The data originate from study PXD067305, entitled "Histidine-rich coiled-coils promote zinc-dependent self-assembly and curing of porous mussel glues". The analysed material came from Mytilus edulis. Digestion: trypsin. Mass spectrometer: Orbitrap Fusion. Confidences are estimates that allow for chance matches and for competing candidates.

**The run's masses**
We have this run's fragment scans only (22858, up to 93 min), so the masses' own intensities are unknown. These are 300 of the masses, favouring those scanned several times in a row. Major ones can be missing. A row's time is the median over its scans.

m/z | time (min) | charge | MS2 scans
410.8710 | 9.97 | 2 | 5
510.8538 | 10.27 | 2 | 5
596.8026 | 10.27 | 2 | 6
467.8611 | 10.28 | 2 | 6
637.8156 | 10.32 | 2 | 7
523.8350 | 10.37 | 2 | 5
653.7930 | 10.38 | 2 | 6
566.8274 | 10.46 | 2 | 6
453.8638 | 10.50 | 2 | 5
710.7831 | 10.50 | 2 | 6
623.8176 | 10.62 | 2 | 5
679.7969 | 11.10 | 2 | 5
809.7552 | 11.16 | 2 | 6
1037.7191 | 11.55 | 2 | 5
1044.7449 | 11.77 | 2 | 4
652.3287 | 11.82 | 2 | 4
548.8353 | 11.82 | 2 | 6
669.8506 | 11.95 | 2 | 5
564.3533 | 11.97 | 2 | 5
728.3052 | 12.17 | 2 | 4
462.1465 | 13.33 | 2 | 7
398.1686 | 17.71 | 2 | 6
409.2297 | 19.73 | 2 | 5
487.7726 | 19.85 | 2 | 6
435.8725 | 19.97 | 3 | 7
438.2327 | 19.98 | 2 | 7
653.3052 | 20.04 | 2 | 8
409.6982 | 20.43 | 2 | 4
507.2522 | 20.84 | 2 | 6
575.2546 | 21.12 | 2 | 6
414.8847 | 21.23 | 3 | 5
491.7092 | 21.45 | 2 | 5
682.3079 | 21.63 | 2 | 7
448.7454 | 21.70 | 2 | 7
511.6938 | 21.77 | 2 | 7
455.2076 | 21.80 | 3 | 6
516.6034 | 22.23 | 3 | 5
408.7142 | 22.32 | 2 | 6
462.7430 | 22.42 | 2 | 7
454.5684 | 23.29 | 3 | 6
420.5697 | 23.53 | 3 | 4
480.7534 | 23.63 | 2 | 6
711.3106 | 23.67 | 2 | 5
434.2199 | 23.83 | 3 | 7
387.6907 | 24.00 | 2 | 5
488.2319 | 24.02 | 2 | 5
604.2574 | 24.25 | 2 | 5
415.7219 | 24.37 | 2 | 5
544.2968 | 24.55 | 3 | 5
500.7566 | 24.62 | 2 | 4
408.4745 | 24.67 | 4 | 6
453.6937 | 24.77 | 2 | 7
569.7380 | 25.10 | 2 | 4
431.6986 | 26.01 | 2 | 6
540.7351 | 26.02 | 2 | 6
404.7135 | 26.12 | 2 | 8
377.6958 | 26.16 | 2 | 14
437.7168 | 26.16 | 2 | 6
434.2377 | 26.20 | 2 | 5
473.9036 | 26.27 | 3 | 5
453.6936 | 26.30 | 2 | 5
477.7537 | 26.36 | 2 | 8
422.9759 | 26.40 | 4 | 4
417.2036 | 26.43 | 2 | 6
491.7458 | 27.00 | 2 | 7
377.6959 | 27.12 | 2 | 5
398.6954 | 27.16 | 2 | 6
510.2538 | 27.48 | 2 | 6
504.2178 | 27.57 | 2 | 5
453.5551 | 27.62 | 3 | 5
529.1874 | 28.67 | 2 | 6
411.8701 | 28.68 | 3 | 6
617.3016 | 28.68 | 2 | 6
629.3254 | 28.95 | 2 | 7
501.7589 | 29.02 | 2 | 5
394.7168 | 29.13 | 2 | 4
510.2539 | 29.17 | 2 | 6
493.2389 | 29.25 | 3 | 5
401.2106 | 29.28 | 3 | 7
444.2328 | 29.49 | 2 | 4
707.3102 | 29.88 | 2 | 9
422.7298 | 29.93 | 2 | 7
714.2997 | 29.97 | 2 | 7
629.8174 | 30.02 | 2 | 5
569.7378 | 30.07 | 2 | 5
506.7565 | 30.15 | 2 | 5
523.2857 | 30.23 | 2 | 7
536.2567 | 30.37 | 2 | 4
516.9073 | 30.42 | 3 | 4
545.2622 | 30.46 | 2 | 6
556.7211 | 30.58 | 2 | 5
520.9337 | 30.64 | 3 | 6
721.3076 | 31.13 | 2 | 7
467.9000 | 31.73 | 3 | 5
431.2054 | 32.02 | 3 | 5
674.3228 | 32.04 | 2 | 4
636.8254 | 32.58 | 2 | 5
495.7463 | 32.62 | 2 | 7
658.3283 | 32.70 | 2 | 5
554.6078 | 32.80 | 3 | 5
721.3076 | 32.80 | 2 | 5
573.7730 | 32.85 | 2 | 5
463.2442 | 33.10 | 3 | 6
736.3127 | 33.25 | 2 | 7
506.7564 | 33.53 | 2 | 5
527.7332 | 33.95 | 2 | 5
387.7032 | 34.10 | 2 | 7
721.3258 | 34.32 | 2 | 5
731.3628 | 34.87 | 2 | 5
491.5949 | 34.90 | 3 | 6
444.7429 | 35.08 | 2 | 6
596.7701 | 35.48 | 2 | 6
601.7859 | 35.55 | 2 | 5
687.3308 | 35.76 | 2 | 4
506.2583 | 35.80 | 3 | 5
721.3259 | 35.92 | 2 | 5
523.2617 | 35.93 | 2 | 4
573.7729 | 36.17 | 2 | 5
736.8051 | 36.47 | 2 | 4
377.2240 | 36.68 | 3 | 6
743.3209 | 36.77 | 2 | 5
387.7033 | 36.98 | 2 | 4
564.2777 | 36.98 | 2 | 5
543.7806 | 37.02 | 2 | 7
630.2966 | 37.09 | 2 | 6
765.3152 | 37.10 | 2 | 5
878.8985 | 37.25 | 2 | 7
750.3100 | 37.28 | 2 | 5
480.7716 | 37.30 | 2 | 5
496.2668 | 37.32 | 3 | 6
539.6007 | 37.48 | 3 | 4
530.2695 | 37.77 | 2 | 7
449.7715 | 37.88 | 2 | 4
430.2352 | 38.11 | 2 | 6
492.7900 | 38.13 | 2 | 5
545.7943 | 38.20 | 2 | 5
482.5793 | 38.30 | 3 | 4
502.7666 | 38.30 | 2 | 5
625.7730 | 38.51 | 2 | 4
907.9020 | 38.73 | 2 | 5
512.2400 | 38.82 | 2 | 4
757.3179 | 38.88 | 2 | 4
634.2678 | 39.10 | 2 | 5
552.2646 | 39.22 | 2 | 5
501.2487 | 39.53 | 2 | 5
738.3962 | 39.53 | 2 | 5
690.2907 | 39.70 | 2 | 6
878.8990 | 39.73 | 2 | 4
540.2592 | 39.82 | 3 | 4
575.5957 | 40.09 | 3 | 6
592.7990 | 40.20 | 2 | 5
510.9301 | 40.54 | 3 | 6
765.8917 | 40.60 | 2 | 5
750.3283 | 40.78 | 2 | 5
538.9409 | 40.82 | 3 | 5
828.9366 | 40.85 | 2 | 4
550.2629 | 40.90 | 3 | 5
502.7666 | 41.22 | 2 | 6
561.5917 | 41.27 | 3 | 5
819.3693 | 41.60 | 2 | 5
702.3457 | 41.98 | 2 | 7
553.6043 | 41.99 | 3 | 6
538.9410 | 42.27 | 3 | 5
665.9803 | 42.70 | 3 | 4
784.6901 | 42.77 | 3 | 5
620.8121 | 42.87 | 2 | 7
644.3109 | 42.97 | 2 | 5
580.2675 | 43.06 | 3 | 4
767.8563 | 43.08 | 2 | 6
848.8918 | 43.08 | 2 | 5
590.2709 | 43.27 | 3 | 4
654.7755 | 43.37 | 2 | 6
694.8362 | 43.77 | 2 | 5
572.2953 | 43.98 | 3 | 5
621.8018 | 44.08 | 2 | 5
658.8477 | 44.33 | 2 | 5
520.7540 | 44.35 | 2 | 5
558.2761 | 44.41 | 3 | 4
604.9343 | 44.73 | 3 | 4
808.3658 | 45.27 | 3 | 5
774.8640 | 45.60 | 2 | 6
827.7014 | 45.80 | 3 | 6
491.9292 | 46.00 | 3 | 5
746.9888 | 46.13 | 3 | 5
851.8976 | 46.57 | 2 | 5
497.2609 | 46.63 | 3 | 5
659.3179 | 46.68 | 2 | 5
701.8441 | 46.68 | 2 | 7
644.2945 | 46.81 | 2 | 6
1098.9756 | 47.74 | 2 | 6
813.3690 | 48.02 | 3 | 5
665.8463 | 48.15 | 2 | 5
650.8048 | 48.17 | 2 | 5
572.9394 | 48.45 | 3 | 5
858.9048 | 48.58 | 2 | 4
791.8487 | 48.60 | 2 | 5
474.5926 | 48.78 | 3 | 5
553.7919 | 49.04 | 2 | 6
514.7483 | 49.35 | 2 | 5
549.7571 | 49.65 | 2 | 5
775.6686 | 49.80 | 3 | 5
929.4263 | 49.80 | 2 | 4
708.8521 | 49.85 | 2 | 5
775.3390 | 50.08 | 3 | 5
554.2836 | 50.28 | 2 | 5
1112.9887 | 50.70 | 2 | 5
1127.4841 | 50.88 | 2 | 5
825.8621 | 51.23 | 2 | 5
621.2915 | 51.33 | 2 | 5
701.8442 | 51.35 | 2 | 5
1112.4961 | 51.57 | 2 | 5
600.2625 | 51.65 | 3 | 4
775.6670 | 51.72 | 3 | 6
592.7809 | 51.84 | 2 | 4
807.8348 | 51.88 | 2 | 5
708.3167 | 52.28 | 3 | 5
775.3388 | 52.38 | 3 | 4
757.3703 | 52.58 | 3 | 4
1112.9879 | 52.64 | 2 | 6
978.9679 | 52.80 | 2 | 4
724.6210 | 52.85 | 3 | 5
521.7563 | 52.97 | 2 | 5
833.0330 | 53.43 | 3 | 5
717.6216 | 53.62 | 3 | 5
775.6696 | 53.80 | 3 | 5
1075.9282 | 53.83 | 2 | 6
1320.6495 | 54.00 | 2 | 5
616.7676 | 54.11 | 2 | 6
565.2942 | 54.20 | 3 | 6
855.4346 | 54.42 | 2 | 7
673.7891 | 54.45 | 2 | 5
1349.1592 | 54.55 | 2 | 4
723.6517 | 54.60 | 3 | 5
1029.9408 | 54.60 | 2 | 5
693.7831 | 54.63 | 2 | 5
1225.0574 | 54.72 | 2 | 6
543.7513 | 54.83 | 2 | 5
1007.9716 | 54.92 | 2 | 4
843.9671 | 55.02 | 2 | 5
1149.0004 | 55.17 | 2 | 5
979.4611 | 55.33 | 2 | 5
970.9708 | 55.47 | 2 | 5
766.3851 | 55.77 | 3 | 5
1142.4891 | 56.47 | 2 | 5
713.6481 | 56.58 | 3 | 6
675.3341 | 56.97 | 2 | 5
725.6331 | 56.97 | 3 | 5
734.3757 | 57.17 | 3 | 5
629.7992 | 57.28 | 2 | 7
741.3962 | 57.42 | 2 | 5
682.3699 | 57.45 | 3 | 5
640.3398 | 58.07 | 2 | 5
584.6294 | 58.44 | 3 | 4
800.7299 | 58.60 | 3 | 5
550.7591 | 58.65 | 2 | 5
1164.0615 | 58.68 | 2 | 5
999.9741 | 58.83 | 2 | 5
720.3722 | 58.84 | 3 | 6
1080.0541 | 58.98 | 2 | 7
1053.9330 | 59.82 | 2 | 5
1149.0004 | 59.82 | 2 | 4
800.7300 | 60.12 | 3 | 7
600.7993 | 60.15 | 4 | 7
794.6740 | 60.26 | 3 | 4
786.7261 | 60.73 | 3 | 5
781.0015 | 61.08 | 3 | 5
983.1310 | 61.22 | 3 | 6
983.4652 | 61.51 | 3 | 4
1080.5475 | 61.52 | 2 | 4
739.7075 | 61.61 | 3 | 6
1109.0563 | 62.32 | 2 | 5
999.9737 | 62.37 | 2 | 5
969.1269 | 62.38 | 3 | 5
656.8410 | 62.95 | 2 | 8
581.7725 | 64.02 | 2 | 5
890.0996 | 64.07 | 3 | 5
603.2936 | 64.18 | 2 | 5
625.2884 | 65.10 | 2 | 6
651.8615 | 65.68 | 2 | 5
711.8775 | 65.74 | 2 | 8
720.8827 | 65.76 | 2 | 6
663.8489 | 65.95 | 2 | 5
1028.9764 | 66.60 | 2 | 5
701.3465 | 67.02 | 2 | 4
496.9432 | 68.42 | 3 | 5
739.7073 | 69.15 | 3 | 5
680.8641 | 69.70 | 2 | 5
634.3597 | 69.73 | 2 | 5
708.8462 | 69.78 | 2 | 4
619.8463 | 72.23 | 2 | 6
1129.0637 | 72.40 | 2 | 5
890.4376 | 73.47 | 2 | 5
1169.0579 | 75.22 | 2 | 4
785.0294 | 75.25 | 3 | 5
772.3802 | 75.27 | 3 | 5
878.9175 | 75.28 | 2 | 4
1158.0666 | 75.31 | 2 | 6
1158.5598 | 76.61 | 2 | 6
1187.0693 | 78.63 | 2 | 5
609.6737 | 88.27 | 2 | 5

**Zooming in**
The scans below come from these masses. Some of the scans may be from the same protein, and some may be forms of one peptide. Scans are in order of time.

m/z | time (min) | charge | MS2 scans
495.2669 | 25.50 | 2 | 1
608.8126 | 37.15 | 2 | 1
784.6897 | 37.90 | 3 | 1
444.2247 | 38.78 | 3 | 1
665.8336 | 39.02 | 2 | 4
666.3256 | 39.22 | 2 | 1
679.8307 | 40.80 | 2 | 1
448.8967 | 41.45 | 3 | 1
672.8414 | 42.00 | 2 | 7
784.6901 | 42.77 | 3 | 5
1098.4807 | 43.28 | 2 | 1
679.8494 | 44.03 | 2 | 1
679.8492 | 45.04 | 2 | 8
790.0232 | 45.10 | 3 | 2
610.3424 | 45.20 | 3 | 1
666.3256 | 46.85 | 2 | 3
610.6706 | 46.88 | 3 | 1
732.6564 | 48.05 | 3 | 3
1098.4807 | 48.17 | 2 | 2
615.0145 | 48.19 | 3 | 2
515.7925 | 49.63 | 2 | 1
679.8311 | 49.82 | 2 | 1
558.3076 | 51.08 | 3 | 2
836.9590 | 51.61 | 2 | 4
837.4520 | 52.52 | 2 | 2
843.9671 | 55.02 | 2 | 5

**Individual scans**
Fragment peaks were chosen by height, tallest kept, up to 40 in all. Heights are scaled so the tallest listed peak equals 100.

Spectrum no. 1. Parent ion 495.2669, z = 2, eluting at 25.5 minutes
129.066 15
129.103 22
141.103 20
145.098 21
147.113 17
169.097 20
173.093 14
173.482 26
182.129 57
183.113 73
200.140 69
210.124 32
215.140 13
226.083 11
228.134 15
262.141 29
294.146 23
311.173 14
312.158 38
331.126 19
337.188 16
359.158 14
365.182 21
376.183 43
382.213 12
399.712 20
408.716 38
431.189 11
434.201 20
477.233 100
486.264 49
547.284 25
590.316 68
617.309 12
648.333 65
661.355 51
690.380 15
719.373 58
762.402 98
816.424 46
Candidates, best first:
* QVTALTNDK (confidence 0.99)
Assignments: y(1)-H2O (129.10), internal-TA-CO (145.10), y(1) (147.11), internal-TA (173.09), a(2) (200.14), b(2)-H2O (210.12), internal-LT (215.14), b(2) (228.13), y(2) (262.14), b(3)-H2O (311.17), b(3)-NH3 (312.16), internal-TND (331.13), y(3)-NH3 (359.16), y(3) (376.18), b(4)-H2O (382.21), y(4) (477.23), precursor-H2O++ (486.26), y(5) (590.32), y(6) (661.36), y(7) (762.40)

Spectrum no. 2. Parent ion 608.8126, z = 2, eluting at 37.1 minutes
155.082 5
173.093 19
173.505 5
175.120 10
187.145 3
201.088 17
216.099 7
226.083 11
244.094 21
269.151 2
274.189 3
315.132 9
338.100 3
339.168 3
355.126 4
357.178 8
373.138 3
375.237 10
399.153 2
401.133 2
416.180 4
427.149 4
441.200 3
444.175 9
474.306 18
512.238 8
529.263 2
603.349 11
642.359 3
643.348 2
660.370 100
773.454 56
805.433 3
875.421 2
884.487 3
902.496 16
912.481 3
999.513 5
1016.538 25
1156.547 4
Candidates, best first:
* AENELGEVTVR (confidence 0.99)
Assignments: a(2) (173.09), y(1) (175.12), b(2) (201.09), internal-EN-CO (216.10), internal-EN-H2O (226.08), internal-EN (244.09), y(2) (274.19), b(3) (315.13), internal-NEL-H2O (339.17), internal-ENE-H2O (355.13), internal-NEL (357.18), internal-ENE (373.14), y(3) (375.24), a(4) (416.18), b(4)-NH3 (427.15), b(4) (444.18), y(4) (474.31), y(5) (603.35), y(6)-H2O (642.36), y(6)-NH3 (643.35), y(6) (660.37), y(7) (773.45), y(8)-H2O (884.49), y(8) (902.50), y(9)-NH3 (999.51), y(9) (1016.54)

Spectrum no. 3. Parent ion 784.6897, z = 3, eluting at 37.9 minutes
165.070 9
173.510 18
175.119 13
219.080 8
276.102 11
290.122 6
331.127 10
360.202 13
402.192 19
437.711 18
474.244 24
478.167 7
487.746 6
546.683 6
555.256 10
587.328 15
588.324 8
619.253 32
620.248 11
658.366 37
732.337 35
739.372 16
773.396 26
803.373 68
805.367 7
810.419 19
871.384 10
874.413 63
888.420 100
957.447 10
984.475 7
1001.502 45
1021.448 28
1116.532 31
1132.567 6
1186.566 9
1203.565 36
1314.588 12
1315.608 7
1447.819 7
Candidates, best first:
* RM[Oxidation]EADIAAM[Oxidation]QSDLDDALNGQR (confidence 0.99)
Assignments: y(1) (175.12), internal-AM[Oxidation] (219.08), internal-M[Oxidation]Q (276.10), internal-QSD (331.13), y(3) (360.20), b(7)++ (402.19), b(8)++ (437.71), y(4) (474.24), b(5)-CH4SO (555.26), y(5) (587.33), b(5) (619.25), y(6) (658.37), b(6) (732.34), b(7)-CH4SO (739.37), y(7) (773.40), b(7) (803.37), b(8)-CH4SO (810.42), b(8) (874.41), y(8) (888.42), b(9)-CH4SO (957.45), y(9)-NH3 (984.48), y(9) (1001.50), b(9) (1021.45), y(10) (1116.53), y(11) (1203.57), y(12)-NH3 (1314.59)

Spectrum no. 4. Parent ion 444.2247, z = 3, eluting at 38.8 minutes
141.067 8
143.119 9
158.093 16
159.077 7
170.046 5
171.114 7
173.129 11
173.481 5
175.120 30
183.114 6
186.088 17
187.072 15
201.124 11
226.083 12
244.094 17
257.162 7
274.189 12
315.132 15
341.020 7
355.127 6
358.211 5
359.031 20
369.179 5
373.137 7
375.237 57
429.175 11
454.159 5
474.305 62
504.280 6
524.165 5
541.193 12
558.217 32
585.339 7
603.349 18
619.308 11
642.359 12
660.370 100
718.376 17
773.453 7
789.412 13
Relative to scan 2, the neutral mass is about 114.04 Da heavier. Recurring here: that scan's y(1), y(2), y(3), y(4), y(5), y(6) and y(7). Moved by the same mass: that scan's b(2) to 315.13 (b(3) here), b(3) to 429.18 (b(4) here), b(4) to 558.22 (b(5) here).
Candidates, best first:
* NAENELGEVTVR (confidence 0.99)
Assignments: internal-LG-CO (143.12), a(2) (158.09), internal-GE-CO (159.08), internal-LG (171.11), internal-VT-CO (173.13), y(1) (175.12), internal-VT-H2O (183.11), b(2) (186.09), internal-GE (187.07), internal-VT (201.12), internal-EN-H2O (226.08), internal-EN (244.09), y(2)-NH3 (257.16), y(2) (274.19), b(3) (315.13), internal-ENE-H2O (355.13), y(3)-NH3 (358.21), internal-ENE (373.14), y(3) (375.24), b(4) (429.18), y(4) (474.31), b(5)-NH3 (541.19), b(5) (558.22), y(5)-H2O (585.34), y(5) (603.35), y(6)-H2O (642.36), y(6) (660.37), y(7) (773.45)

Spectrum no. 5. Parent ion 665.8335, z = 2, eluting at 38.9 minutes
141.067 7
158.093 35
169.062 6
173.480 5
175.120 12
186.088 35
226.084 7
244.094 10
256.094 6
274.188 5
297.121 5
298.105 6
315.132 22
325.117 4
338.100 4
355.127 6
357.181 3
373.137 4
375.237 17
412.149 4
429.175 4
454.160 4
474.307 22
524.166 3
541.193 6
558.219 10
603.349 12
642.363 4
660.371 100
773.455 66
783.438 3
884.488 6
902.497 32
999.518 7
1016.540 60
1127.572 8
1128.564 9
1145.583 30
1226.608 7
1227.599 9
Same neutral mass as scan 4, at another charge and at about the same time. Recurring here: scan 4's b(5), y(1), y(2), y(3), y(4), y(5), y(6) and y(7).
Candidates, best first:
* NAENELGEVTVR (confidence 0.99)
Assignments: a(2) (158.09), b(2)-NH3 (169.06), y(1) (175.12), b(2) (186.09), internal-EN-H2O (226.08), internal-EN (244.09), y(2) (274.19), b(3)-H2O (297.12), b(3)-NH3 (298.11), b(3) (315.13), internal-ENE-H2O (355.13), internal-NEL (357.18), internal-ENE (373.14), y(3) (375.24), b(4)-NH3 (412.15), b(4) (429.18), y(4) (474.31), b(5)-NH3 (541.19), b(5) (558.22), y(5) (603.35), y(6)-H2O (642.36), y(6) (660.37), y(7) (773.46), y(8)-H2O (884.49), y(8) (902.50), y(9)-NH3 (999.52), y(9) (1016.54), y(10)-H2O (1127.57), y(10)-NH3 (1128.56), y(10) (1145.58)

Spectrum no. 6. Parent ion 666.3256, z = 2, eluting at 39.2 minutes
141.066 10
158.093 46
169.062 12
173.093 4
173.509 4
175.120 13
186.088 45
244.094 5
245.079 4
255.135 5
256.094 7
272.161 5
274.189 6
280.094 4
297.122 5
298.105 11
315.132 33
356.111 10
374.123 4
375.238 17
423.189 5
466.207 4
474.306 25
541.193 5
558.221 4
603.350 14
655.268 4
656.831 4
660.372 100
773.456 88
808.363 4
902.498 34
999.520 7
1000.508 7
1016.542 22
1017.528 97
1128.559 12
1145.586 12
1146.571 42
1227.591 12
Compared with scan 5, this peptide measures about 0.98 Da heavier. Shared peaks include that scan's y(1), y(2), y(3), y(4), y(5), y(6), y(7) and y(8). Shifted by that mass: that scan's y(9) to 1017.53, y(10) to 1146.57.
Candidates, best first:
* NAEN[Deamidated]ELGEVTVR (confidence 0.99)
Assignments: a(2) (158.09), b(2)-NH3 (169.06), y(1) (175.12), b(2) (186.09), internal-EN[Deamidated] (245.08), y(2) (274.19), b(3)-H2O (297.12), b(3)-NH3 (298.11), b(3) (315.13), internal-EN[Deamidated]E-H2O (356.11), internal-EN[Deamidated]E (374.12), y(3) (375.24), y(4) (474.31), b(5)-H2O (541.19), y(5) (603.35), y(6) (660.37), y(7) (773.46), y(8) (902.50), y(9)-H2O (999.52), y(9)-NH3 (1000.51), y(9) (1017.53), y(10)-H2O (1128.56), y(10) (1146.57)

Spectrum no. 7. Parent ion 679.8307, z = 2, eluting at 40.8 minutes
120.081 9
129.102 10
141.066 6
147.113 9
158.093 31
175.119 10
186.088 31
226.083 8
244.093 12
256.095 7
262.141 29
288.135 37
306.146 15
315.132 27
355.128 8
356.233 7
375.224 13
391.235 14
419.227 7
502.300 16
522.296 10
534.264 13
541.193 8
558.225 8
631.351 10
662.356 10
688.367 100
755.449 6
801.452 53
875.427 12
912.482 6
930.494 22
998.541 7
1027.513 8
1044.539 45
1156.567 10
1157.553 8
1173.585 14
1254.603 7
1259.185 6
Relative to scan 5, this peptide measures about 27.99 Da heavier. The peaks in common include scan 5's b(2), b(3), b(5) and y(1). Moved by the same mass: that scan's y(4) to 502.30, y(5) to 631.35, y(6) to 688.37, y(7) to 801.45, y(8) to 930.49.
Candidates, best first:
* NAENELGEVT[Formyl]VR (confidence 0.85)
Assignments: a(2) (158.09), y(1) (175.12), b(2) (186.09), internal-EN-H2O (226.08), internal-EN (244.09), b(3) (315.13), y(4) (502.30), b(5)-NH3 (541.19), b(5) (558.23), y(5) (631.35), y(6) (688.37), y(7) (801.45), y(8)-H2O (912.48), y(8) (930.49), y(9)-NH3 (1027.51), y(9) (1044.54), y(10)-NH3 (1156.57), y(10) (1173.59)

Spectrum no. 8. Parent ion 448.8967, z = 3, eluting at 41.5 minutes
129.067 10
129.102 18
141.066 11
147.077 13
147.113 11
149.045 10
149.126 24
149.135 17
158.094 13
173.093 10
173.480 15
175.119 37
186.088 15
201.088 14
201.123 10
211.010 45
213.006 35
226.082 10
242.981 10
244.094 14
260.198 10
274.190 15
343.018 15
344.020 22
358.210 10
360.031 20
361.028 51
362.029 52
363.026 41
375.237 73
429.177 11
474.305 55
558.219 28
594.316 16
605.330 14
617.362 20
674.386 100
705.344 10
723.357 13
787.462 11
Against scan 5, the neutral mass is about 14.02 Da heavier. Recurring here: scan 5's b(2), b(4), b(5), y(1), y(2), y(3) and y(4). Shifted by that mass: that scan's y(5) to 617.36, y(6) to 674.39, y(7) to 787.46.
Candidates, best first:
* NAENELGE[Methyl]VTVR (confidence 0.90)
Assignments: a(2) (158.09), internal-AE-CO (173.09), y(1) (175.12), b(2) (186.09), internal-AE (201.09), internal-VT (201.12), internal-EN-H2O (226.08), internal-EN (244.09), y(2) (274.19), y(3)-NH3 (358.21), y(3) (375.24), b(4) (429.18), y(4) (474.31), b(5) (558.22), y(5) (617.36), y(6) (674.39), y(7) (787.46)

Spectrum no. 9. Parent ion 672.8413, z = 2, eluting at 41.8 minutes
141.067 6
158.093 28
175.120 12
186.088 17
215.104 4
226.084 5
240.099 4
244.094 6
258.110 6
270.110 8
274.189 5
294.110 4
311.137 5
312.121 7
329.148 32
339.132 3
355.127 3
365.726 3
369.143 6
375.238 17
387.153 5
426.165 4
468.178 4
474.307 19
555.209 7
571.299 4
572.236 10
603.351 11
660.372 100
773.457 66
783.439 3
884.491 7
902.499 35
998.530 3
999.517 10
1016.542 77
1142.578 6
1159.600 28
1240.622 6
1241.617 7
Same neutral mass as scan 8, at another charge and at about the same time. A modification may sit on another residue here, which would move the fragments between the two sites. The peaks in common include that scan's b(2), y(1), y(2), y(3) and y(4).
Candidates, best first:
* NAE[Methyl]NELGEVTVR (confidence 0.90)
Assignments: a(2) (158.09), y(1) (175.12), b(2) (186.09), internal-AE[Methyl] (215.10), internal-NE-H2O (226.08), internal-E[Methyl]N-H2O (240.10), internal-NE (244.09), internal-E[Methyl]N (258.11), y(2) (274.19), b(3)-H2O (311.14), b(3)-NH3 (312.12), b(3) (329.15), internal-E[Methyl]NE-H2O (369.14), y(3) (375.24), internal-E[Methyl]NE (387.15), b(4)-NH3 (426.17), y(4) (474.31), b(5)-NH3 (555.21), y(10)-H2O++ (571.30), b(5) (572.24), y(5) (603.35), y(6) (660.37), y(7) (773.46), y(8)-H2O (884.49), y(8) (902.50), y(9)-H2O (998.53), y(9)-NH3 (999.52), y(9) (1016.54), y(10)-NH3 (1142.58), y(10) (1159.60)

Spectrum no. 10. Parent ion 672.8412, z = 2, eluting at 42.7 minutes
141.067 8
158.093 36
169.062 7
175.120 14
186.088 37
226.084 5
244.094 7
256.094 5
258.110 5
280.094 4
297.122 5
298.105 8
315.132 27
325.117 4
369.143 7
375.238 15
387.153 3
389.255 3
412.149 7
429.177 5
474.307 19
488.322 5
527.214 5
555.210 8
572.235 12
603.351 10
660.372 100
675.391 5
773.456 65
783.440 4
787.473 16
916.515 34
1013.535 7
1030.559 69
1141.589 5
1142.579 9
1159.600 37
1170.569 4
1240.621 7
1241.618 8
The same precursor as scan 9. A modification may sit on another residue here, which would move the fragments between the two sites. The peaks in common include that scan's b(5), y(1), y(3), y(4), y(5), y(6), y(7) and y(10).
Candidates, best first:
* NAENE[Methyl]LGEVTVR (confidence 0.90)
Assignments: a(2) (158.09), b(2)-NH3 (169.06), y(1) (175.12), b(2) (186.09), internal-EN-H2O (226.08), internal-EN (244.09), internal-NE[Methyl] (258.11), b(3)-H2O (297.12), b(3)-NH3 (298.11), b(3) (315.13), internal-ENE[Methyl]-H2O (369.14), y(3) (375.24), internal-ENE[Methyl] (387.15), b(4)-NH3 (412.15), b(4) (429.18), y(4) (474.31), b(5)-NH3 (555.21), b(5) (572.24), y(5) (603.35), y(6) (660.37), y(7) (773.46), y(8) (916.52), y(9)-NH3 (1013.54), y(9) (1030.56), y(10)-H2O (1141.59), y(10)-NH3 (1142.58), y(10) (1159.60), b(11) (1170.57)

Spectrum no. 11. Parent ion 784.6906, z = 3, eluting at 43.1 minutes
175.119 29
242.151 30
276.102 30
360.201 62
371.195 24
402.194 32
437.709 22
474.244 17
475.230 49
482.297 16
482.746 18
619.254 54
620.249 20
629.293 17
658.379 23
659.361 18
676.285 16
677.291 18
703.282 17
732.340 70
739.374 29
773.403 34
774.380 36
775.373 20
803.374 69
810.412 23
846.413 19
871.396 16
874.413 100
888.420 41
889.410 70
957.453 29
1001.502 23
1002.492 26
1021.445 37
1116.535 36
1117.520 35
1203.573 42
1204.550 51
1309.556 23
Same precursor as scan 3, but 5 min later. Recurring here: that scan's y(1), y(3), y(4), y(7), y(8), y(9), y(10) and y(11).
Candidates, best first:
* RM[Oxidation]EADIAAM[Oxidation]QSDLDDALNGQR (confidence 0.99)
Assignments: y(1) (175.12), internal-M[Oxidation]Q (276.10), y(3) (360.20), internal-ADIA (371.20), b(7)++ (402.19), b(8)++ (437.71), y(4) (474.24), b(5) (619.25), b(12)++ (676.29), b(6) (732.34), b(7)-CH4SO (739.37), y(7) (773.40), b(7) (803.37), b(8)-CH4SO (810.41), a(8) (846.41), y(8)-NH3 (871.40), b(8) (874.41), y(8) (888.42), b(9)-CH4SO (957.45), y(9) (1001.50), b(9) (1021.45), y(10) (1116.54), y(11) (1203.57)

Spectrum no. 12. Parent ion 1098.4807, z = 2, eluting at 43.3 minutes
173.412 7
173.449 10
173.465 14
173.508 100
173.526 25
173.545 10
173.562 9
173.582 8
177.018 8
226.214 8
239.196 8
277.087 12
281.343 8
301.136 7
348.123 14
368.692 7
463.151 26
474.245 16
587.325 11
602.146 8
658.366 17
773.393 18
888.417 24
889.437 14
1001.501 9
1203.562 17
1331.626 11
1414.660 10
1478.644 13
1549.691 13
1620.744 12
Relative to scan 3, this peptide measures about 156.10 Da lighter. Recurring here: that scan's y(4), y(5), y(6), y(7), y(8), y(9) and y(11). Shifted by that mass: that scan's b(5) to 463.15 (b(4) here).
Candidates, best first:
* M[Oxidation]EADIAAM[Oxidation]QSDLDDALNGQR (confidence 0.99)
Assignments: b(2) (277.09), b(3) (348.12), b(4) (463.15), y(4) (474.25), y(5) (587.33), y(6) (658.37), y(7) (773.39), y(8) (888.42), y(9) (1001.50), y(11) (1203.56), y(12) (1331.63), y(13)-CH4SO (1414.66), y(13) (1478.64), y(14) (1549.69), y(15) (1620.74)

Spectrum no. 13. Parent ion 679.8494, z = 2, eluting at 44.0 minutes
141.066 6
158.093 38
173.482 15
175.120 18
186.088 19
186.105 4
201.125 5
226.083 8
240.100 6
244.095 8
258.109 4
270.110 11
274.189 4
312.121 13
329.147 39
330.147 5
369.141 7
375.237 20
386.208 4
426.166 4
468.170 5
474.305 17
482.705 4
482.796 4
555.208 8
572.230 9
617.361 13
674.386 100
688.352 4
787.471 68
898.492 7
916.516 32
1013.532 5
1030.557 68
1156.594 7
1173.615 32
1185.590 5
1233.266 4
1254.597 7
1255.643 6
Compared with scan 8, this peptide measures about 14.02 Da heavier. Shared peaks include that scan's b(2), y(1), y(2), y(3), y(4), y(5), y(6) and y(7). Shifted by that mass: that scan's b(5) to 572.23.
Candidates, best first:
* NAE[Methyl]NELGE[Methyl]VTVR (confidence 0.90)
Assignments: a(2) (158.09), y(1) (175.12), b(2) (186.09), internal-VT (201.13), internal-NE-H2O (226.08), internal-E[Methyl]N-H2O (240.10), internal-NE (244.10), internal-E[Methyl]N (258.11), y(2) (274.19), b(3)-NH3 (312.12), b(3) (329.15), y(3) (375.24), b(4)-NH3 (426.17), y(4) (474.31), b(5)-NH3 (555.21), b(5) (572.23), y(5) (617.36), y(6) (674.39), y(7) (787.47), y(8) (916.52), y(9)-NH3 (1013.53), y(9) (1030.56), y(10)-NH3 (1156.59), y(10) (1173.62)

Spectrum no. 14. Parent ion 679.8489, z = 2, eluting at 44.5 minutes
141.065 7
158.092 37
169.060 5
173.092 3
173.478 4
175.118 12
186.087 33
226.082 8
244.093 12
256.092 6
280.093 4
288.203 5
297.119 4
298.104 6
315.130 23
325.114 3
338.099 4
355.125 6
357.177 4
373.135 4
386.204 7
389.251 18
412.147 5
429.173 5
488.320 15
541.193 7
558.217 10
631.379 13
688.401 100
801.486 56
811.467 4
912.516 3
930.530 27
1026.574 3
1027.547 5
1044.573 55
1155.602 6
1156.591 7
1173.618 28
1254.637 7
Against scan 8, the neutral mass is about 14.01 Da heavier. Recurring here: that scan's b(2), b(4) and b(5). Moved by the same mass: that scan's y(2) to 288.20, y(3) to 389.25, y(4) to 488.32, y(5) to 631.38, y(6) to 688.40.
Candidates, best first:
* NAENELGE[Methyl]VTVR[Methyl] (confidence 0.90)
Assignments: a(2) (158.09), b(2)-NH3 (169.06), b(2) (186.09), internal-EN-H2O (226.08), internal-EN (244.09), y(2) (288.20), b(3)-H2O (297.12), b(3)-NH3 (298.10), b(3) (315.13), internal-ENE-H2O (355.13), internal-NEL (357.18), internal-ENE (373.14), y(3) (389.25), b(4)-NH3 (412.15), b(4) (429.17), y(4) (488.32), b(5)-NH3 (541.19), b(5) (558.22), y(5) (631.38), y(6) (688.40), y(7) (801.49), y(8)-H2O (912.52), y(8) (930.53), y(9)-NH3 (1027.55), y(9) (1044.57), y(10)-H2O (1155.60), y(10)-NH3 (1156.59), y(10) (1173.62)

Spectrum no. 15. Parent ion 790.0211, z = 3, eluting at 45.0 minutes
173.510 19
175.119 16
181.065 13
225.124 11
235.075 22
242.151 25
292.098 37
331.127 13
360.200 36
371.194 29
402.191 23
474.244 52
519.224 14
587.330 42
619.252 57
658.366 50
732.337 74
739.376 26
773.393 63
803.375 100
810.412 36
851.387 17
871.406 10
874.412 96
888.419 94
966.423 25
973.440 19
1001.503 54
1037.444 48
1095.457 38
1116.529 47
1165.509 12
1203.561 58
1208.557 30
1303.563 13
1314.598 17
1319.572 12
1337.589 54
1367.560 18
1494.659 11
Compared with scan 11, the neutral mass is about 15.99 Da heavier. The peaks in common include scan 11's y(1), y(3), y(4), y(7), y(8), y(9), y(10) and y(11). Moved by the same mass: that scan's b(9) to 1037.44.
Candidates, best first:
* RM[Oxidation]EADIAAM[Dioxidation]QSDLDDALNGQR (confidence 0.90)
Assignments: y(1) (175.12), internal-AM[Dioxidation] (235.08), internal-M[Dioxidation]Q (292.10), internal-QSD (331.13), y(3) (360.20), internal-ADIA (371.19), b(7)++ (402.19), y(4) (474.24), b(9)++ (519.22), y(5) (587.33), b(5) (619.25), y(6) (658.37), b(6) (732.34), b(7)-CH4SO (739.38), y(7) (773.39), b(7) (803.38), b(8)-CH4SO (810.41), b(8) (874.41), y(8) (888.42), b(9)-CH4SO (973.44), y(9) (1001.50), b(9) (1037.44), y(10) (1116.53), b(10) (1165.51), y(11) (1203.56), b(12)-CH4SO (1303.56), y(12)-NH3 (1314.60), b(12) (1367.56), y(13) (1494.66)

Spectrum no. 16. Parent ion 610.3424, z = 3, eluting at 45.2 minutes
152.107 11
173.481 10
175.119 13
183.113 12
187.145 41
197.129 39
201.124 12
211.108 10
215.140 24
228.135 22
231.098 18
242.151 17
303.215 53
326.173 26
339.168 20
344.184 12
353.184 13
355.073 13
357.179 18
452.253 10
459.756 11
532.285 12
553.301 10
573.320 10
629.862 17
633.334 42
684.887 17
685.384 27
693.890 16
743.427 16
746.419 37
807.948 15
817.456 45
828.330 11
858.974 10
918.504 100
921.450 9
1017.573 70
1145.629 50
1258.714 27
Candidates, best first:
* LTEVQLQVTALTNDKR (confidence 0.99)
Assignments: y(1) (175.12), internal-VT-H2O (183.11), a(2) (187.15), b(2)-H2O (197.13), internal-VT (201.12), b(2) (215.14), internal-VQ (228.14), internal-TE (231.10), internal-QL (242.15), y(2) (303.22), b(3)-H2O (326.17), internal-EVQ-H2O (339.17), b(3) (344.18), internal-EVQ (357.18), y(8)++ (459.76), y(4) (532.29), b(5)-H2O (553.30), y(10)++ (573.32), y(11)++ (629.86), y(5) (633.33), y(12)-H2O++ (684.89), y(12)-NH3++ (685.38), y(12)++ (693.89), y(13)++ (743.43), y(6) (746.42), y(14)++ (807.95), y(7) (817.46), y(8) (918.50), y(9) (1017.57), y(10) (1145.63), y(11) (1258.71)

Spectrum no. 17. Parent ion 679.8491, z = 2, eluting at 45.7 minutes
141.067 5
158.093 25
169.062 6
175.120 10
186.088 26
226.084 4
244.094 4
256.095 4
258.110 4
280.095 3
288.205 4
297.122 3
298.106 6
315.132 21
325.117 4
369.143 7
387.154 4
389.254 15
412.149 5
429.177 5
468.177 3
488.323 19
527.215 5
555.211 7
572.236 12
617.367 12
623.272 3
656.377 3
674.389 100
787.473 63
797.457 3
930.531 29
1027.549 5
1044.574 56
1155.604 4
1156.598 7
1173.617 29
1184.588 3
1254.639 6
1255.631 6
Candidates, best first: unknown

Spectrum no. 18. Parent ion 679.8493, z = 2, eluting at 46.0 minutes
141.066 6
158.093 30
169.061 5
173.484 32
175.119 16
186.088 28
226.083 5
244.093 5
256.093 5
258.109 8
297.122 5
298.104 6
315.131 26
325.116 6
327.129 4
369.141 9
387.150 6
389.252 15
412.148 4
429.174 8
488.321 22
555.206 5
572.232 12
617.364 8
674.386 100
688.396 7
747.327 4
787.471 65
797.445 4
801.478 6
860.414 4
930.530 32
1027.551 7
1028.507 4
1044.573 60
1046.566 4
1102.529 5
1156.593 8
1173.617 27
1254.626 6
Same precursor as scan 13, but 2 min later. A modification may sit on another residue here, which would move the fragments between the two sites. The peaks in common include that scan's b(2), b(5), y(1), y(5), y(6), y(7) and y(10).
Candidates, best first:
* NAENE[Methyl]LGE[Methyl]VTVR (confidence 0.85)
* NAENE[Methyl]LGEVTVR[Methyl] (confidence 0.05)
Assignments (best match): a(2) (158.09), b(2)-NH3 (169.06), y(1) (175.12), b(2) (186.09), internal-EN-H2O (226.08), internal-EN (244.09), internal-NE[Methyl] (258.11), b(3)-H2O (297.12), b(3)-NH3 (298.10), b(3) (315.13), internal-ENE[Methyl]-H2O (369.14), internal-ENE[Methyl] (387.15), b(4)-NH3 (412.15), b(4) (429.17), b(5)-NH3 (555.21), b(5) (572.23), y(5) (617.36), y(6) (674.39), y(7) (787.47), y(8) (930.53), y(9)-NH3 (1027.55), y(9) (1044.57), y(10)-NH3 (1156.59), y(10) (1173.62)

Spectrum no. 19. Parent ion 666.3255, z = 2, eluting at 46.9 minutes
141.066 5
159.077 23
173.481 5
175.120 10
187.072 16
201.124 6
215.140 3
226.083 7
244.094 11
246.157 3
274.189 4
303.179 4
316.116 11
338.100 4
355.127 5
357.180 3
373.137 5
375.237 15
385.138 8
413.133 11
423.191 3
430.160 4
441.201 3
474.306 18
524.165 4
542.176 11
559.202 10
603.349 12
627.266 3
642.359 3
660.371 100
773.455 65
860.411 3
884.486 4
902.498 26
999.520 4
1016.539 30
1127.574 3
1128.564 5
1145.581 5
The same precursor as scan 6, but 8 min later. A modification may sit on another residue here, which would move the fragments between the two sites. Recurring here: scan 6's y(1), y(2), y(3), y(4), y(5), y(6), y(7) and y(8).
Candidates, best first:
* N[Deamidated]AENELGEVTVR (confidence 0.95)
Assignments: a(2) (159.08), y(1) (175.12), b(2) (187.07), internal-VT (201.12), internal-EN-H2O (226.08), internal-EN (244.09), y(2) (274.19), b(3) (316.12), internal-ENE-H2O (355.13), internal-NEL (357.18), internal-ENE (373.14), y(3) (375.24), b(4)-NH3 (413.13), b(4) (430.16), y(4) (474.31), b(5)-NH3 (542.18), b(5) (559.20), y(5) (603.35), y(6)-H2O (642.36), y(6) (660.37), y(7) (773.46), y(8)-H2O (884.49), y(8) (902.50), y(9)-NH3 (999.52), y(9) (1016.54), y(10)-H2O (1127.57), y(10)-NH3 (1128.56), y(10) (1145.58)

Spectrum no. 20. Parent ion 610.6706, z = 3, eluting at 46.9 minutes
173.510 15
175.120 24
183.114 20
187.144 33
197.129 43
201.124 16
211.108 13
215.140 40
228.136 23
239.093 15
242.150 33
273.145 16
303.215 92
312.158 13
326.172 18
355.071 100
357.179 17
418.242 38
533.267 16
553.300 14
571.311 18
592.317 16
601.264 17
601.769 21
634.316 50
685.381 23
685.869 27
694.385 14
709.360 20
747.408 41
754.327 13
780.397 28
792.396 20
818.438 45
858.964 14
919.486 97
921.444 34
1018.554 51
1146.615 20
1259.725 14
Against scan 16, the neutral mass is about 0.98 Da heavier. Recurring here: that scan's b(2), y(1) and y(2). Moved by the same mass: scan 16's y(4) to 533.27, y(5) to 634.32, y(6) to 747.41, y(7) to 818.44, y(8) to 919.49.
Candidates, best first:
* LTEVQLQVTALTN[Deamidated]DKR (confidence 0.99)
Assignments: y(1) (175.12), internal-VT-H2O (183.11), a(2) (187.14), b(2)-H2O (197.13), internal-VT (201.12), b(2) (215.14), internal-VQ (228.14), internal-QL (242.15), y(2) (303.22), b(3)-H2O (326.17), internal-EVQ (357.18), y(3) (418.24), y(4) (533.27), b(5)-H2O (553.30), b(5) (571.31), y(5) (634.32), y(12)-H2O++ (685.38), y(12)-NH3++ (685.87), y(12)++ (694.39), y(6) (747.41), y(7) (818.44), y(15)++ (858.96), y(8) (919.49), y(9) (1018.55), y(10) (1146.62)

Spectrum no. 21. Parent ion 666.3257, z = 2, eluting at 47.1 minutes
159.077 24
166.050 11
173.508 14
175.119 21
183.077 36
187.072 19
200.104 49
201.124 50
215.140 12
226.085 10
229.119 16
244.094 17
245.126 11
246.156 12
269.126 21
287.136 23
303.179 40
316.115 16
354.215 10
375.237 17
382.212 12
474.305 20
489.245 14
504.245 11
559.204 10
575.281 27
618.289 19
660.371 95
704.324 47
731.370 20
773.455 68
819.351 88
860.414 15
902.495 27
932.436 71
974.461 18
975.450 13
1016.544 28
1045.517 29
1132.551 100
Same precursor as scan 6, but 8 min later. A modification may sit on another residue here, which would move the fragments between the two sites. Recurring here: scan 6's y(1), y(3), y(4), y(6), y(7) and y(8).
Candidates, best first:
* N[Deamidated]AENELGEVTVR (confidence 0.98)
Assignments: a(2) (159.08), y(1) (175.12), b(2) (187.07), b(3) (316.12), y(3) (375.24), y(4) (474.31), b(5) (559.20), y(6) (660.37), y(7) (773.46), y(8) (902.50), y(9) (1016.54)

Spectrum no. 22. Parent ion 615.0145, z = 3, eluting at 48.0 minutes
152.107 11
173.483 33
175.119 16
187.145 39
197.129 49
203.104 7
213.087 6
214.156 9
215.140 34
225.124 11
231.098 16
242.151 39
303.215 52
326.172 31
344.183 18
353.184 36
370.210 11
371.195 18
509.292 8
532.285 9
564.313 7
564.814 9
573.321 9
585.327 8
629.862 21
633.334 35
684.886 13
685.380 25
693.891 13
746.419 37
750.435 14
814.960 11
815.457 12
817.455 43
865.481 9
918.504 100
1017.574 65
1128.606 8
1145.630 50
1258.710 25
Candidates, best first: no confident match

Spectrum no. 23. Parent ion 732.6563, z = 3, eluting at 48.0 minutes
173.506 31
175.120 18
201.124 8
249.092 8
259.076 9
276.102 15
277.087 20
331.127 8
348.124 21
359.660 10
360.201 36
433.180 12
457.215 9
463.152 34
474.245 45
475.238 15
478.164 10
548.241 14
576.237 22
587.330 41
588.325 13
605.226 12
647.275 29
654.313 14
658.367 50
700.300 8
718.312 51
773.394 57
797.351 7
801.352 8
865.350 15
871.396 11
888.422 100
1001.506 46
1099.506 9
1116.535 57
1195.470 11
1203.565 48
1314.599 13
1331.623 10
The same neutral mass as scan 12, in a different charge state, but 5 min later. Shared peaks include that scan's y(4), y(5), y(6), y(7), y(8), y(9), y(11) and y(12).
Candidates, best first:
* M[Oxidation]EADIAAM[Oxidation]QSDLDDALNGQR (confidence 0.99)
Assignments: y(1) (175.12), a(2) (249.09), b(2)-H2O (259.08), internal-M[Oxidation]Q (276.10), b(2) (277.09), internal-QSD (331.13), b(3) (348.12), y(3) (360.20), y(4)-NH3 (457.22), b(4) (463.15), y(4) (474.25), internal-M[Oxidation]QSD (478.16), a(5) (548.24), b(5) (576.24), y(5) (587.33), b(6) (647.28), b(7)-CH4SO (654.31), y(6) (658.37), b(7)-H2O (700.30), b(7) (718.31), y(7) (773.39), b(8)-CH4SO (801.35), b(8) (865.35), y(8)-NH3 (871.40), y(8) (888.42), y(9) (1001.51), y(10)-NH3 (1099.51), y(10) (1116.54), b(11) (1195.47), y(11) (1203.57), y(12)-NH3 (1314.60), y(12) (1331.62)

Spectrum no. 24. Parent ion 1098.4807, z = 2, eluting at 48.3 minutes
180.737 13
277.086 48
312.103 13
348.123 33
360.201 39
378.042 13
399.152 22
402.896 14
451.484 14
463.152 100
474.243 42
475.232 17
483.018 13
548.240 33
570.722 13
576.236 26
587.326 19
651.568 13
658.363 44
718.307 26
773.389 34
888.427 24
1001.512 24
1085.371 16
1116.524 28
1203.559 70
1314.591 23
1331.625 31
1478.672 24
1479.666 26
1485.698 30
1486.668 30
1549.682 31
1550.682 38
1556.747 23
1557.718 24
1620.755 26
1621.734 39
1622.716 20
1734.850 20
The same precursor as scan 12, but 5 min later. Recurring here: that scan's y(7), y(8), y(9), y(11), y(12), y(13), y(14) and y(15).
Candidates, best first:
* M[Oxidation]EADIAAM[Oxidation]QSDLDDALNGQR (confidence 0.99)
Assignments: b(2) (277.09), b(3) (348.12), y(3) (360.20), b(4)-CH4SO (399.15), b(4) (463.15), y(4) (474.24), a(5) (548.24), b(5) (576.24), y(5) (587.33), y(6) (658.36), b(7) (718.31), y(7) (773.39), y(8) (888.43), y(9) (1001.51), y(10) (1116.52), y(11) (1203.56), y(12)-NH3 (1314.59), y(12) (1331.63), y(13) (1478.67), y(13) iso1 (1479.67), y(14)-CH4SO (1485.70), y(14) (1549.68), y(14) iso1 (1550.68), y(15) (1620.76)

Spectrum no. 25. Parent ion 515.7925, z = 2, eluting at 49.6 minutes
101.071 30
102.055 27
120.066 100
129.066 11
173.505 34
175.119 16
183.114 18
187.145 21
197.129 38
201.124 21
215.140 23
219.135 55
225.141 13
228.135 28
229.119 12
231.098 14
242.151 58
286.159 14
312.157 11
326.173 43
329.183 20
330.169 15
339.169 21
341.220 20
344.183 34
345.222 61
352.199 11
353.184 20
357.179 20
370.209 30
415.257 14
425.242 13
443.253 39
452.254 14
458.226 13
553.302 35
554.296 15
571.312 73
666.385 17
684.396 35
Compared with scan 16, this peptide measures about 798.43 Da lighter. Shared peaks include scan 16's b(2) and b(3). Shifted by that mass: that scan's y(8) to 120.07 (y(1) here), y(9) to 219.14 (y(2) here).
Candidates, best first:
* LTEVQLQVT (confidence 0.99)
Assignments: imm. Q (101.07), y(1)-H2O (102.06), y(1) (120.07), a(2) (187.15), b(2)-H2O (197.13), y(2)-H2O (201.12), b(2) (215.14), y(2) (219.14), internal-VQ (228.14), internal-EV (229.12), internal-TE (231.10), internal-QL (242.15), b(3)-H2O (326.17), y(3)-H2O (329.18), y(3)-NH3 (330.17), internal-EVQ-H2O (339.17), internal-VQL (341.22), b(3) (344.18), internal-EVQ (357.18), internal-QLQ (370.21), a(4) (415.26), b(4)-H2O (425.24), b(4) (443.25), internal-TEVQ (458.23), b(5)-H2O (553.30), b(5) (571.31), b(6)-H2O (666.39), b(6) (684.40)

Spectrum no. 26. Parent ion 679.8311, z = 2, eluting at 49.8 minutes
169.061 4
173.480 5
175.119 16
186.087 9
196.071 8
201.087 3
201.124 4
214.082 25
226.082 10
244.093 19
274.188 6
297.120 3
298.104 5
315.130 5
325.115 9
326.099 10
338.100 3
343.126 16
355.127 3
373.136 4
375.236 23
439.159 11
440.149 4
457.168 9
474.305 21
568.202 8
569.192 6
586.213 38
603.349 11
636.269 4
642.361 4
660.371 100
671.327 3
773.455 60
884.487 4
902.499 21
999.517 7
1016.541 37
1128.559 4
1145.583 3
Against scan 5, the neutral mass is about 28.00 Da heavier. Shared peaks include scan 5's y(3), y(4), y(5), y(6), y(7), y(8), y(9) and y(10). Moved by the same mass: that scan's b(2) to 214.08, b(3) to 343.13, b(4) to 457.17, b(5) to 586.21.
Candidates, best first:
* [Formyl]-NAENELGEVTVR (confidence 0.60)
Assignments: y(1) (175.12), a(2) (186.09), b(2)-H2O (196.07), internal-AE (201.09), internal-VT (201.12), b(2) (214.08), internal-EN-H2O (226.08), internal-EN (244.09), y(2) (274.19), a(3) (315.13), b(3)-H2O (325.12), b(3)-NH3 (326.10), b(3) (343.13), internal-ENE-H2O (355.13), internal-ENE (373.14), y(3) (375.24), b(4)-H2O (439.16), b(4) (457.17), y(4) (474.31), b(5)-H2O (568.20), b(5) (586.21), y(5) (603.35), y(6)-H2O (642.36), y(6) (660.37), precursor-NH3++ (671.33), y(7) (773.46), y(8)-H2O (884.49), y(8) (902.50), y(9)-NH3 (999.52), y(9) (1016.54), y(10)-NH3 (1128.56), y(10) (1145.58)

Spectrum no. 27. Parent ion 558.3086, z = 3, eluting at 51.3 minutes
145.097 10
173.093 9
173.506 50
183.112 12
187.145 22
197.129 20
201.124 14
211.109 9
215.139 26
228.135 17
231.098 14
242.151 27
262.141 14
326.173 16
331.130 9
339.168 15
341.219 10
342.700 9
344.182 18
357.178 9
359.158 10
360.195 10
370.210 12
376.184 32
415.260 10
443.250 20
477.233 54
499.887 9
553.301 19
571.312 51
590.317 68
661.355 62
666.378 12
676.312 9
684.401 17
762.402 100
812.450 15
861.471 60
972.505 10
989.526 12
Against scan 16, this peptide measures about 156.10 Da lighter. Shared peaks include that scan's b(2) and b(3). Shifted by that mass: scan 16's y(4) to 376.18 (y(3) here), y(5) to 477.23 (y(4) here), y(6) to 590.32 (y(5) here), y(7) to 661.36 (y(6) here), y(8) to 762.40 (y(7) here).
Candidates, best first:
* LTEVQLQVTALTNDK (confidence 0.99)
Assignments: internal-TA-CO (145.10), internal-TA (173.09), internal-VT-H2O (183.11), a(2) (187.15), b(2)-H2O (197.13), internal-VT (201.12), b(2) (215.14), internal-VQ (228.14), internal-TE (231.10), internal-QL (242.15), y(2) (262.14), b(3)-H2O (326.17), internal-EVQ-H2O (339.17), internal-VQL (341.22), b(3) (344.18), internal-EVQ (357.18), y(3)-NH3 (359.16), internal-QLQ (370.21), y(3) (376.18), a(4) (415.26), b(4) (443.25), y(4) (477.23), b(5)-H2O (553.30), b(5) (571.31), y(5) (590.32), y(6) (661.36), b(6)-H2O (666.38), b(6) (684.40), y(7) (762.40), b(7) (812.45), y(8) (861.47), y(9)-NH3 (972.51), y(9) (989.53)

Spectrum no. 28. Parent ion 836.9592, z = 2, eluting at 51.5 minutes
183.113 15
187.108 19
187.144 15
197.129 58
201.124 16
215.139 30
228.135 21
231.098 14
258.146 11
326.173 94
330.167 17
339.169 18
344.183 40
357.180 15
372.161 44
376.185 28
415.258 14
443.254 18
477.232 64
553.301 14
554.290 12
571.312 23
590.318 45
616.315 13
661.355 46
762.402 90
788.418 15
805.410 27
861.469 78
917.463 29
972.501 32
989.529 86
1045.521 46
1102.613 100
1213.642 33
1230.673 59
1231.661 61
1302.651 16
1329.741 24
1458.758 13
Same neutral mass as scan 27, in a different charge state and at about the same time. Recurring here: that scan's b(5), y(3), y(4), y(5), y(6), y(7), y(8) and y(9).
Candidates, best first:
* LTEVQLQVTALTNDK (confidence 0.99)
Assignments: internal-VT-H2O (183.11), a(2) (187.14), b(2)-H2O (197.13), internal-VT (201.12), b(2) (215.14), internal-VQ (228.14), internal-TE (231.10), b(3)-H2O (326.17), internal-TEV (330.17), internal-EVQ-H2O (339.17), b(3) (344.18), internal-EVQ (357.18), y(3) (376.19), a(4) (415.26), b(4) (443.25), y(4) (477.23), b(5)-H2O (553.30), b(5)-NH3 (554.29), b(5) (571.31), y(5) (590.32), y(6) (661.36), y(7) (762.40), y(8) (861.47), y(9)-NH3 (972.50), y(9) (989.53), y(10) (1102.61), y(11)-NH3 (1213.64), y(11) (1230.67), y(12) (1329.74)

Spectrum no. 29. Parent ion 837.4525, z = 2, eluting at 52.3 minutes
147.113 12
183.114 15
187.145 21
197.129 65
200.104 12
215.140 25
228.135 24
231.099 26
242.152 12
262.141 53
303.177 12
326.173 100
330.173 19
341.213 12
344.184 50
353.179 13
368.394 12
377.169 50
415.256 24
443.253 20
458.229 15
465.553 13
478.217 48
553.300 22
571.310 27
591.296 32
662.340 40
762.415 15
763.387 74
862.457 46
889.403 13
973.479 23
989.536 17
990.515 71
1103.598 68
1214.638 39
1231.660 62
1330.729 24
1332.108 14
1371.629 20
Against scan 27, the neutral mass is about 0.99 Da heavier. Recurring here: scan 27's b(2), b(3), b(4), b(5) and y(2). Moved by the same mass: that scan's y(3) to 377.17, y(4) to 478.22, y(5) to 591.30, y(6) to 662.34, y(7) to 763.39.
Candidates, best first:
* LTEVQLQVTALTN[Deamidated]DK (confidence 0.99)
Assignments: y(1) (147.11), a(2) (187.15), b(2)-H2O (197.13), b(2) (215.14), internal-VQ (228.14), internal-TE (231.10), internal-QL (242.15), y(2) (262.14), b(3)-H2O (326.17), b(3) (344.18), y(3) (377.17), a(4) (415.26), b(4) (443.25), internal-TEVQ (458.23), y(4) (478.22), b(5)-H2O (553.30), b(5) (571.31), y(5) (591.30), y(6) (662.34), y(7) (763.39), y(8) (862.46), y(9) (990.52), y(10) (1103.60), y(11)-NH3 (1214.64), y(11) (1231.66), y(12) (1330.73)

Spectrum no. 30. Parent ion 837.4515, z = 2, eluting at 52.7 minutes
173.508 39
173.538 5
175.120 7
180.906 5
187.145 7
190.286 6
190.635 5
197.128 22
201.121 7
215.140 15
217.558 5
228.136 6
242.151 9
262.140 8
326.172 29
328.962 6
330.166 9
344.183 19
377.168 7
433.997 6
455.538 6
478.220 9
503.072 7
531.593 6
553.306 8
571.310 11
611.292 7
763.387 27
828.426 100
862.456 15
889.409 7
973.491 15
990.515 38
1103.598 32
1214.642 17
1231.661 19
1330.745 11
Same precursor as scan 29 and at about the same time. Shared peaks include that scan's y(2), y(3), y(4), y(7), y(8), y(9), y(10) and y(11).
Candidates, best first:
* LTEVQLQVTALTN[Deamidated]DK (confidence 0.98)
Assignments: a(2) (187.15), b(2)-H2O (197.13), b(2) (215.14), internal-VQ (228.14), internal-QL (242.15), y(2) (262.14), b(3)-H2O (326.17), internal-TEV (330.17), b(3) (344.18), y(3) (377.17), y(4) (478.22), b(5)-H2O (553.31), b(5) (571.31), y(7) (763.39), y(8) (862.46), y(9)-NH3 (973.49), y(9) (990.52), y(10) (1103.60), y(11)-NH3 (1214.64), y(11) (1231.66)

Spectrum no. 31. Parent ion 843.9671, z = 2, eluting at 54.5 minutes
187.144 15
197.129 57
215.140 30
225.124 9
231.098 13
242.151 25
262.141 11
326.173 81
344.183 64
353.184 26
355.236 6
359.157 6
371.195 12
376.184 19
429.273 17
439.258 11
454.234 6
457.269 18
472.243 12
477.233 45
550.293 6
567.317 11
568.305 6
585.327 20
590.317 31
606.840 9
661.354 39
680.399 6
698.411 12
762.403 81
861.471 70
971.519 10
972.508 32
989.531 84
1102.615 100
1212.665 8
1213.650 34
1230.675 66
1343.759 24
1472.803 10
Candidates, best first: no reliable match

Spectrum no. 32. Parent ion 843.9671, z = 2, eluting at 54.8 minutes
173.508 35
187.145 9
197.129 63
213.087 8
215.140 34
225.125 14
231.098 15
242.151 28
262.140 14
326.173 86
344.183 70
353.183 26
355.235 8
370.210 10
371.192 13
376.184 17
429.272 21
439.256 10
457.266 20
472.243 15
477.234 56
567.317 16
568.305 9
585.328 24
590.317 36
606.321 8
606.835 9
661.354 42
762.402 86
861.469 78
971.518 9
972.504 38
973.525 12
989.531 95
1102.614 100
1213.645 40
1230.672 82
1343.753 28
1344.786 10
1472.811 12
Candidates, best first: unknown

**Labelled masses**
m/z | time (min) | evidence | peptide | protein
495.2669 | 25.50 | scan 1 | QVTALTNDK | Paramyosin (A0A8S3RM96)
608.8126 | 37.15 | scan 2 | AENELGEVTVR | Paramyosin (A0A8S3RM96)
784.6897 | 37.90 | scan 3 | RM[Oxidation]EADIAAM[Oxidation]QSDLDDALNGQR | Paramyosin (A0A8S3RM96)
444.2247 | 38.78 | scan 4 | NAENELGEVTVR | Paramyosin (A0A8S3RM96)
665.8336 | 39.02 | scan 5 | NAENELGEVTVR | Paramyosin (A0A8S3RM96)
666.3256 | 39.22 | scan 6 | NAEN[Deamidated]ELGEVTVR | Paramyosin (A0A8S3RM96)
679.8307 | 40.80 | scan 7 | NAENELGEVT[Formyl]VR | Paramyosin (A0A8S3RM96)
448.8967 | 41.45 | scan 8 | NAENELGE[Methyl]VTVR | Paramyosin (A0A8S3RM96)
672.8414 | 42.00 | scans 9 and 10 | NAE[Methyl]NELGEVTVR | Paramyosin (A0A8S3RM96)
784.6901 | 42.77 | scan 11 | RM[Oxidation]EADIAAM[Oxidation]QSDLDDALNGQR | Paramyosin (A0A8S3RM96)
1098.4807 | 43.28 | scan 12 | M[Oxidation]EADIAAM[Oxidation]QSDLDDALNGQR | Paramyosin (A0A8S3RM96)
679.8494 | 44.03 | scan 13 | NAE[Methyl]NELGE[Methyl]VTVR | Paramyosin (A0A8S3RM96)
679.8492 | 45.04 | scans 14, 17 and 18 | NAENELGE[Methyl]VTVR[Methyl] | Paramyosin (A0A8S3RM96)
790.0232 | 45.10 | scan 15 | RM[Oxidation]EADIAAM[Dioxidation]QSDLDDALNGQR | Paramyosin (A0A8S3RM96)
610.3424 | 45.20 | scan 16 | LTEVQLQVTALTNDKR | Paramyosin (A0A8S3RM96)
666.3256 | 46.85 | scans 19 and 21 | N[Deamidated]AENELGEVTVR | Paramyosin (A0A8S3RM96)
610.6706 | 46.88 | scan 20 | LTEVQLQVTALTN[Deamidated]DKR | Paramyosin (A0A8S3RM96)
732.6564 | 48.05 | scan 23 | M[Oxidation]EADIAAM[Oxidation]QSDLDDALNGQR | Paramyosin (A0A8S3RM96)
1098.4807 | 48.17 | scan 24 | M[Oxidation]EADIAAM[Oxidation]QSDLDDALNGQR | Paramyosin (A0A8S3RM96)
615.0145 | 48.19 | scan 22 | unknown | -
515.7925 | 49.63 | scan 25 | LTEVQLQVT | Paramyosin (A0A8S3RM96)
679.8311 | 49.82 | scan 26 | [Formyl]-NAENELGEVTVR (uncertain) | Paramyosin (A0A8S3RM96), if the peptide is right
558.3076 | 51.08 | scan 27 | LTEVQLQVTALTNDK | Paramyosin (A0A8S3RM96)
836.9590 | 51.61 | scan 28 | LTEVQLQVTALTNDK | Paramyosin (A0A8S3RM96)
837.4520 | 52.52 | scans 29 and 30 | LTEVQLQVTALTN[Deamidated]DK | Paramyosin (A0A8S3RM96)
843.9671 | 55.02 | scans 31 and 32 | unknown | -

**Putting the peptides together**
- Scans 1, 2, 3, 4, 5, 6, 7, 8, 9, 10, 11, 12, 13, 14, 15, 16, 18, 19, 20, 21, 23, 24, 25, 27, 28, 29 and 30: 8 peptides of Paramyosin (MEDL_24660, A0A8S3RM96). These scans cover residues 628-676 of its 869 residues. Scan 26 may belong here too.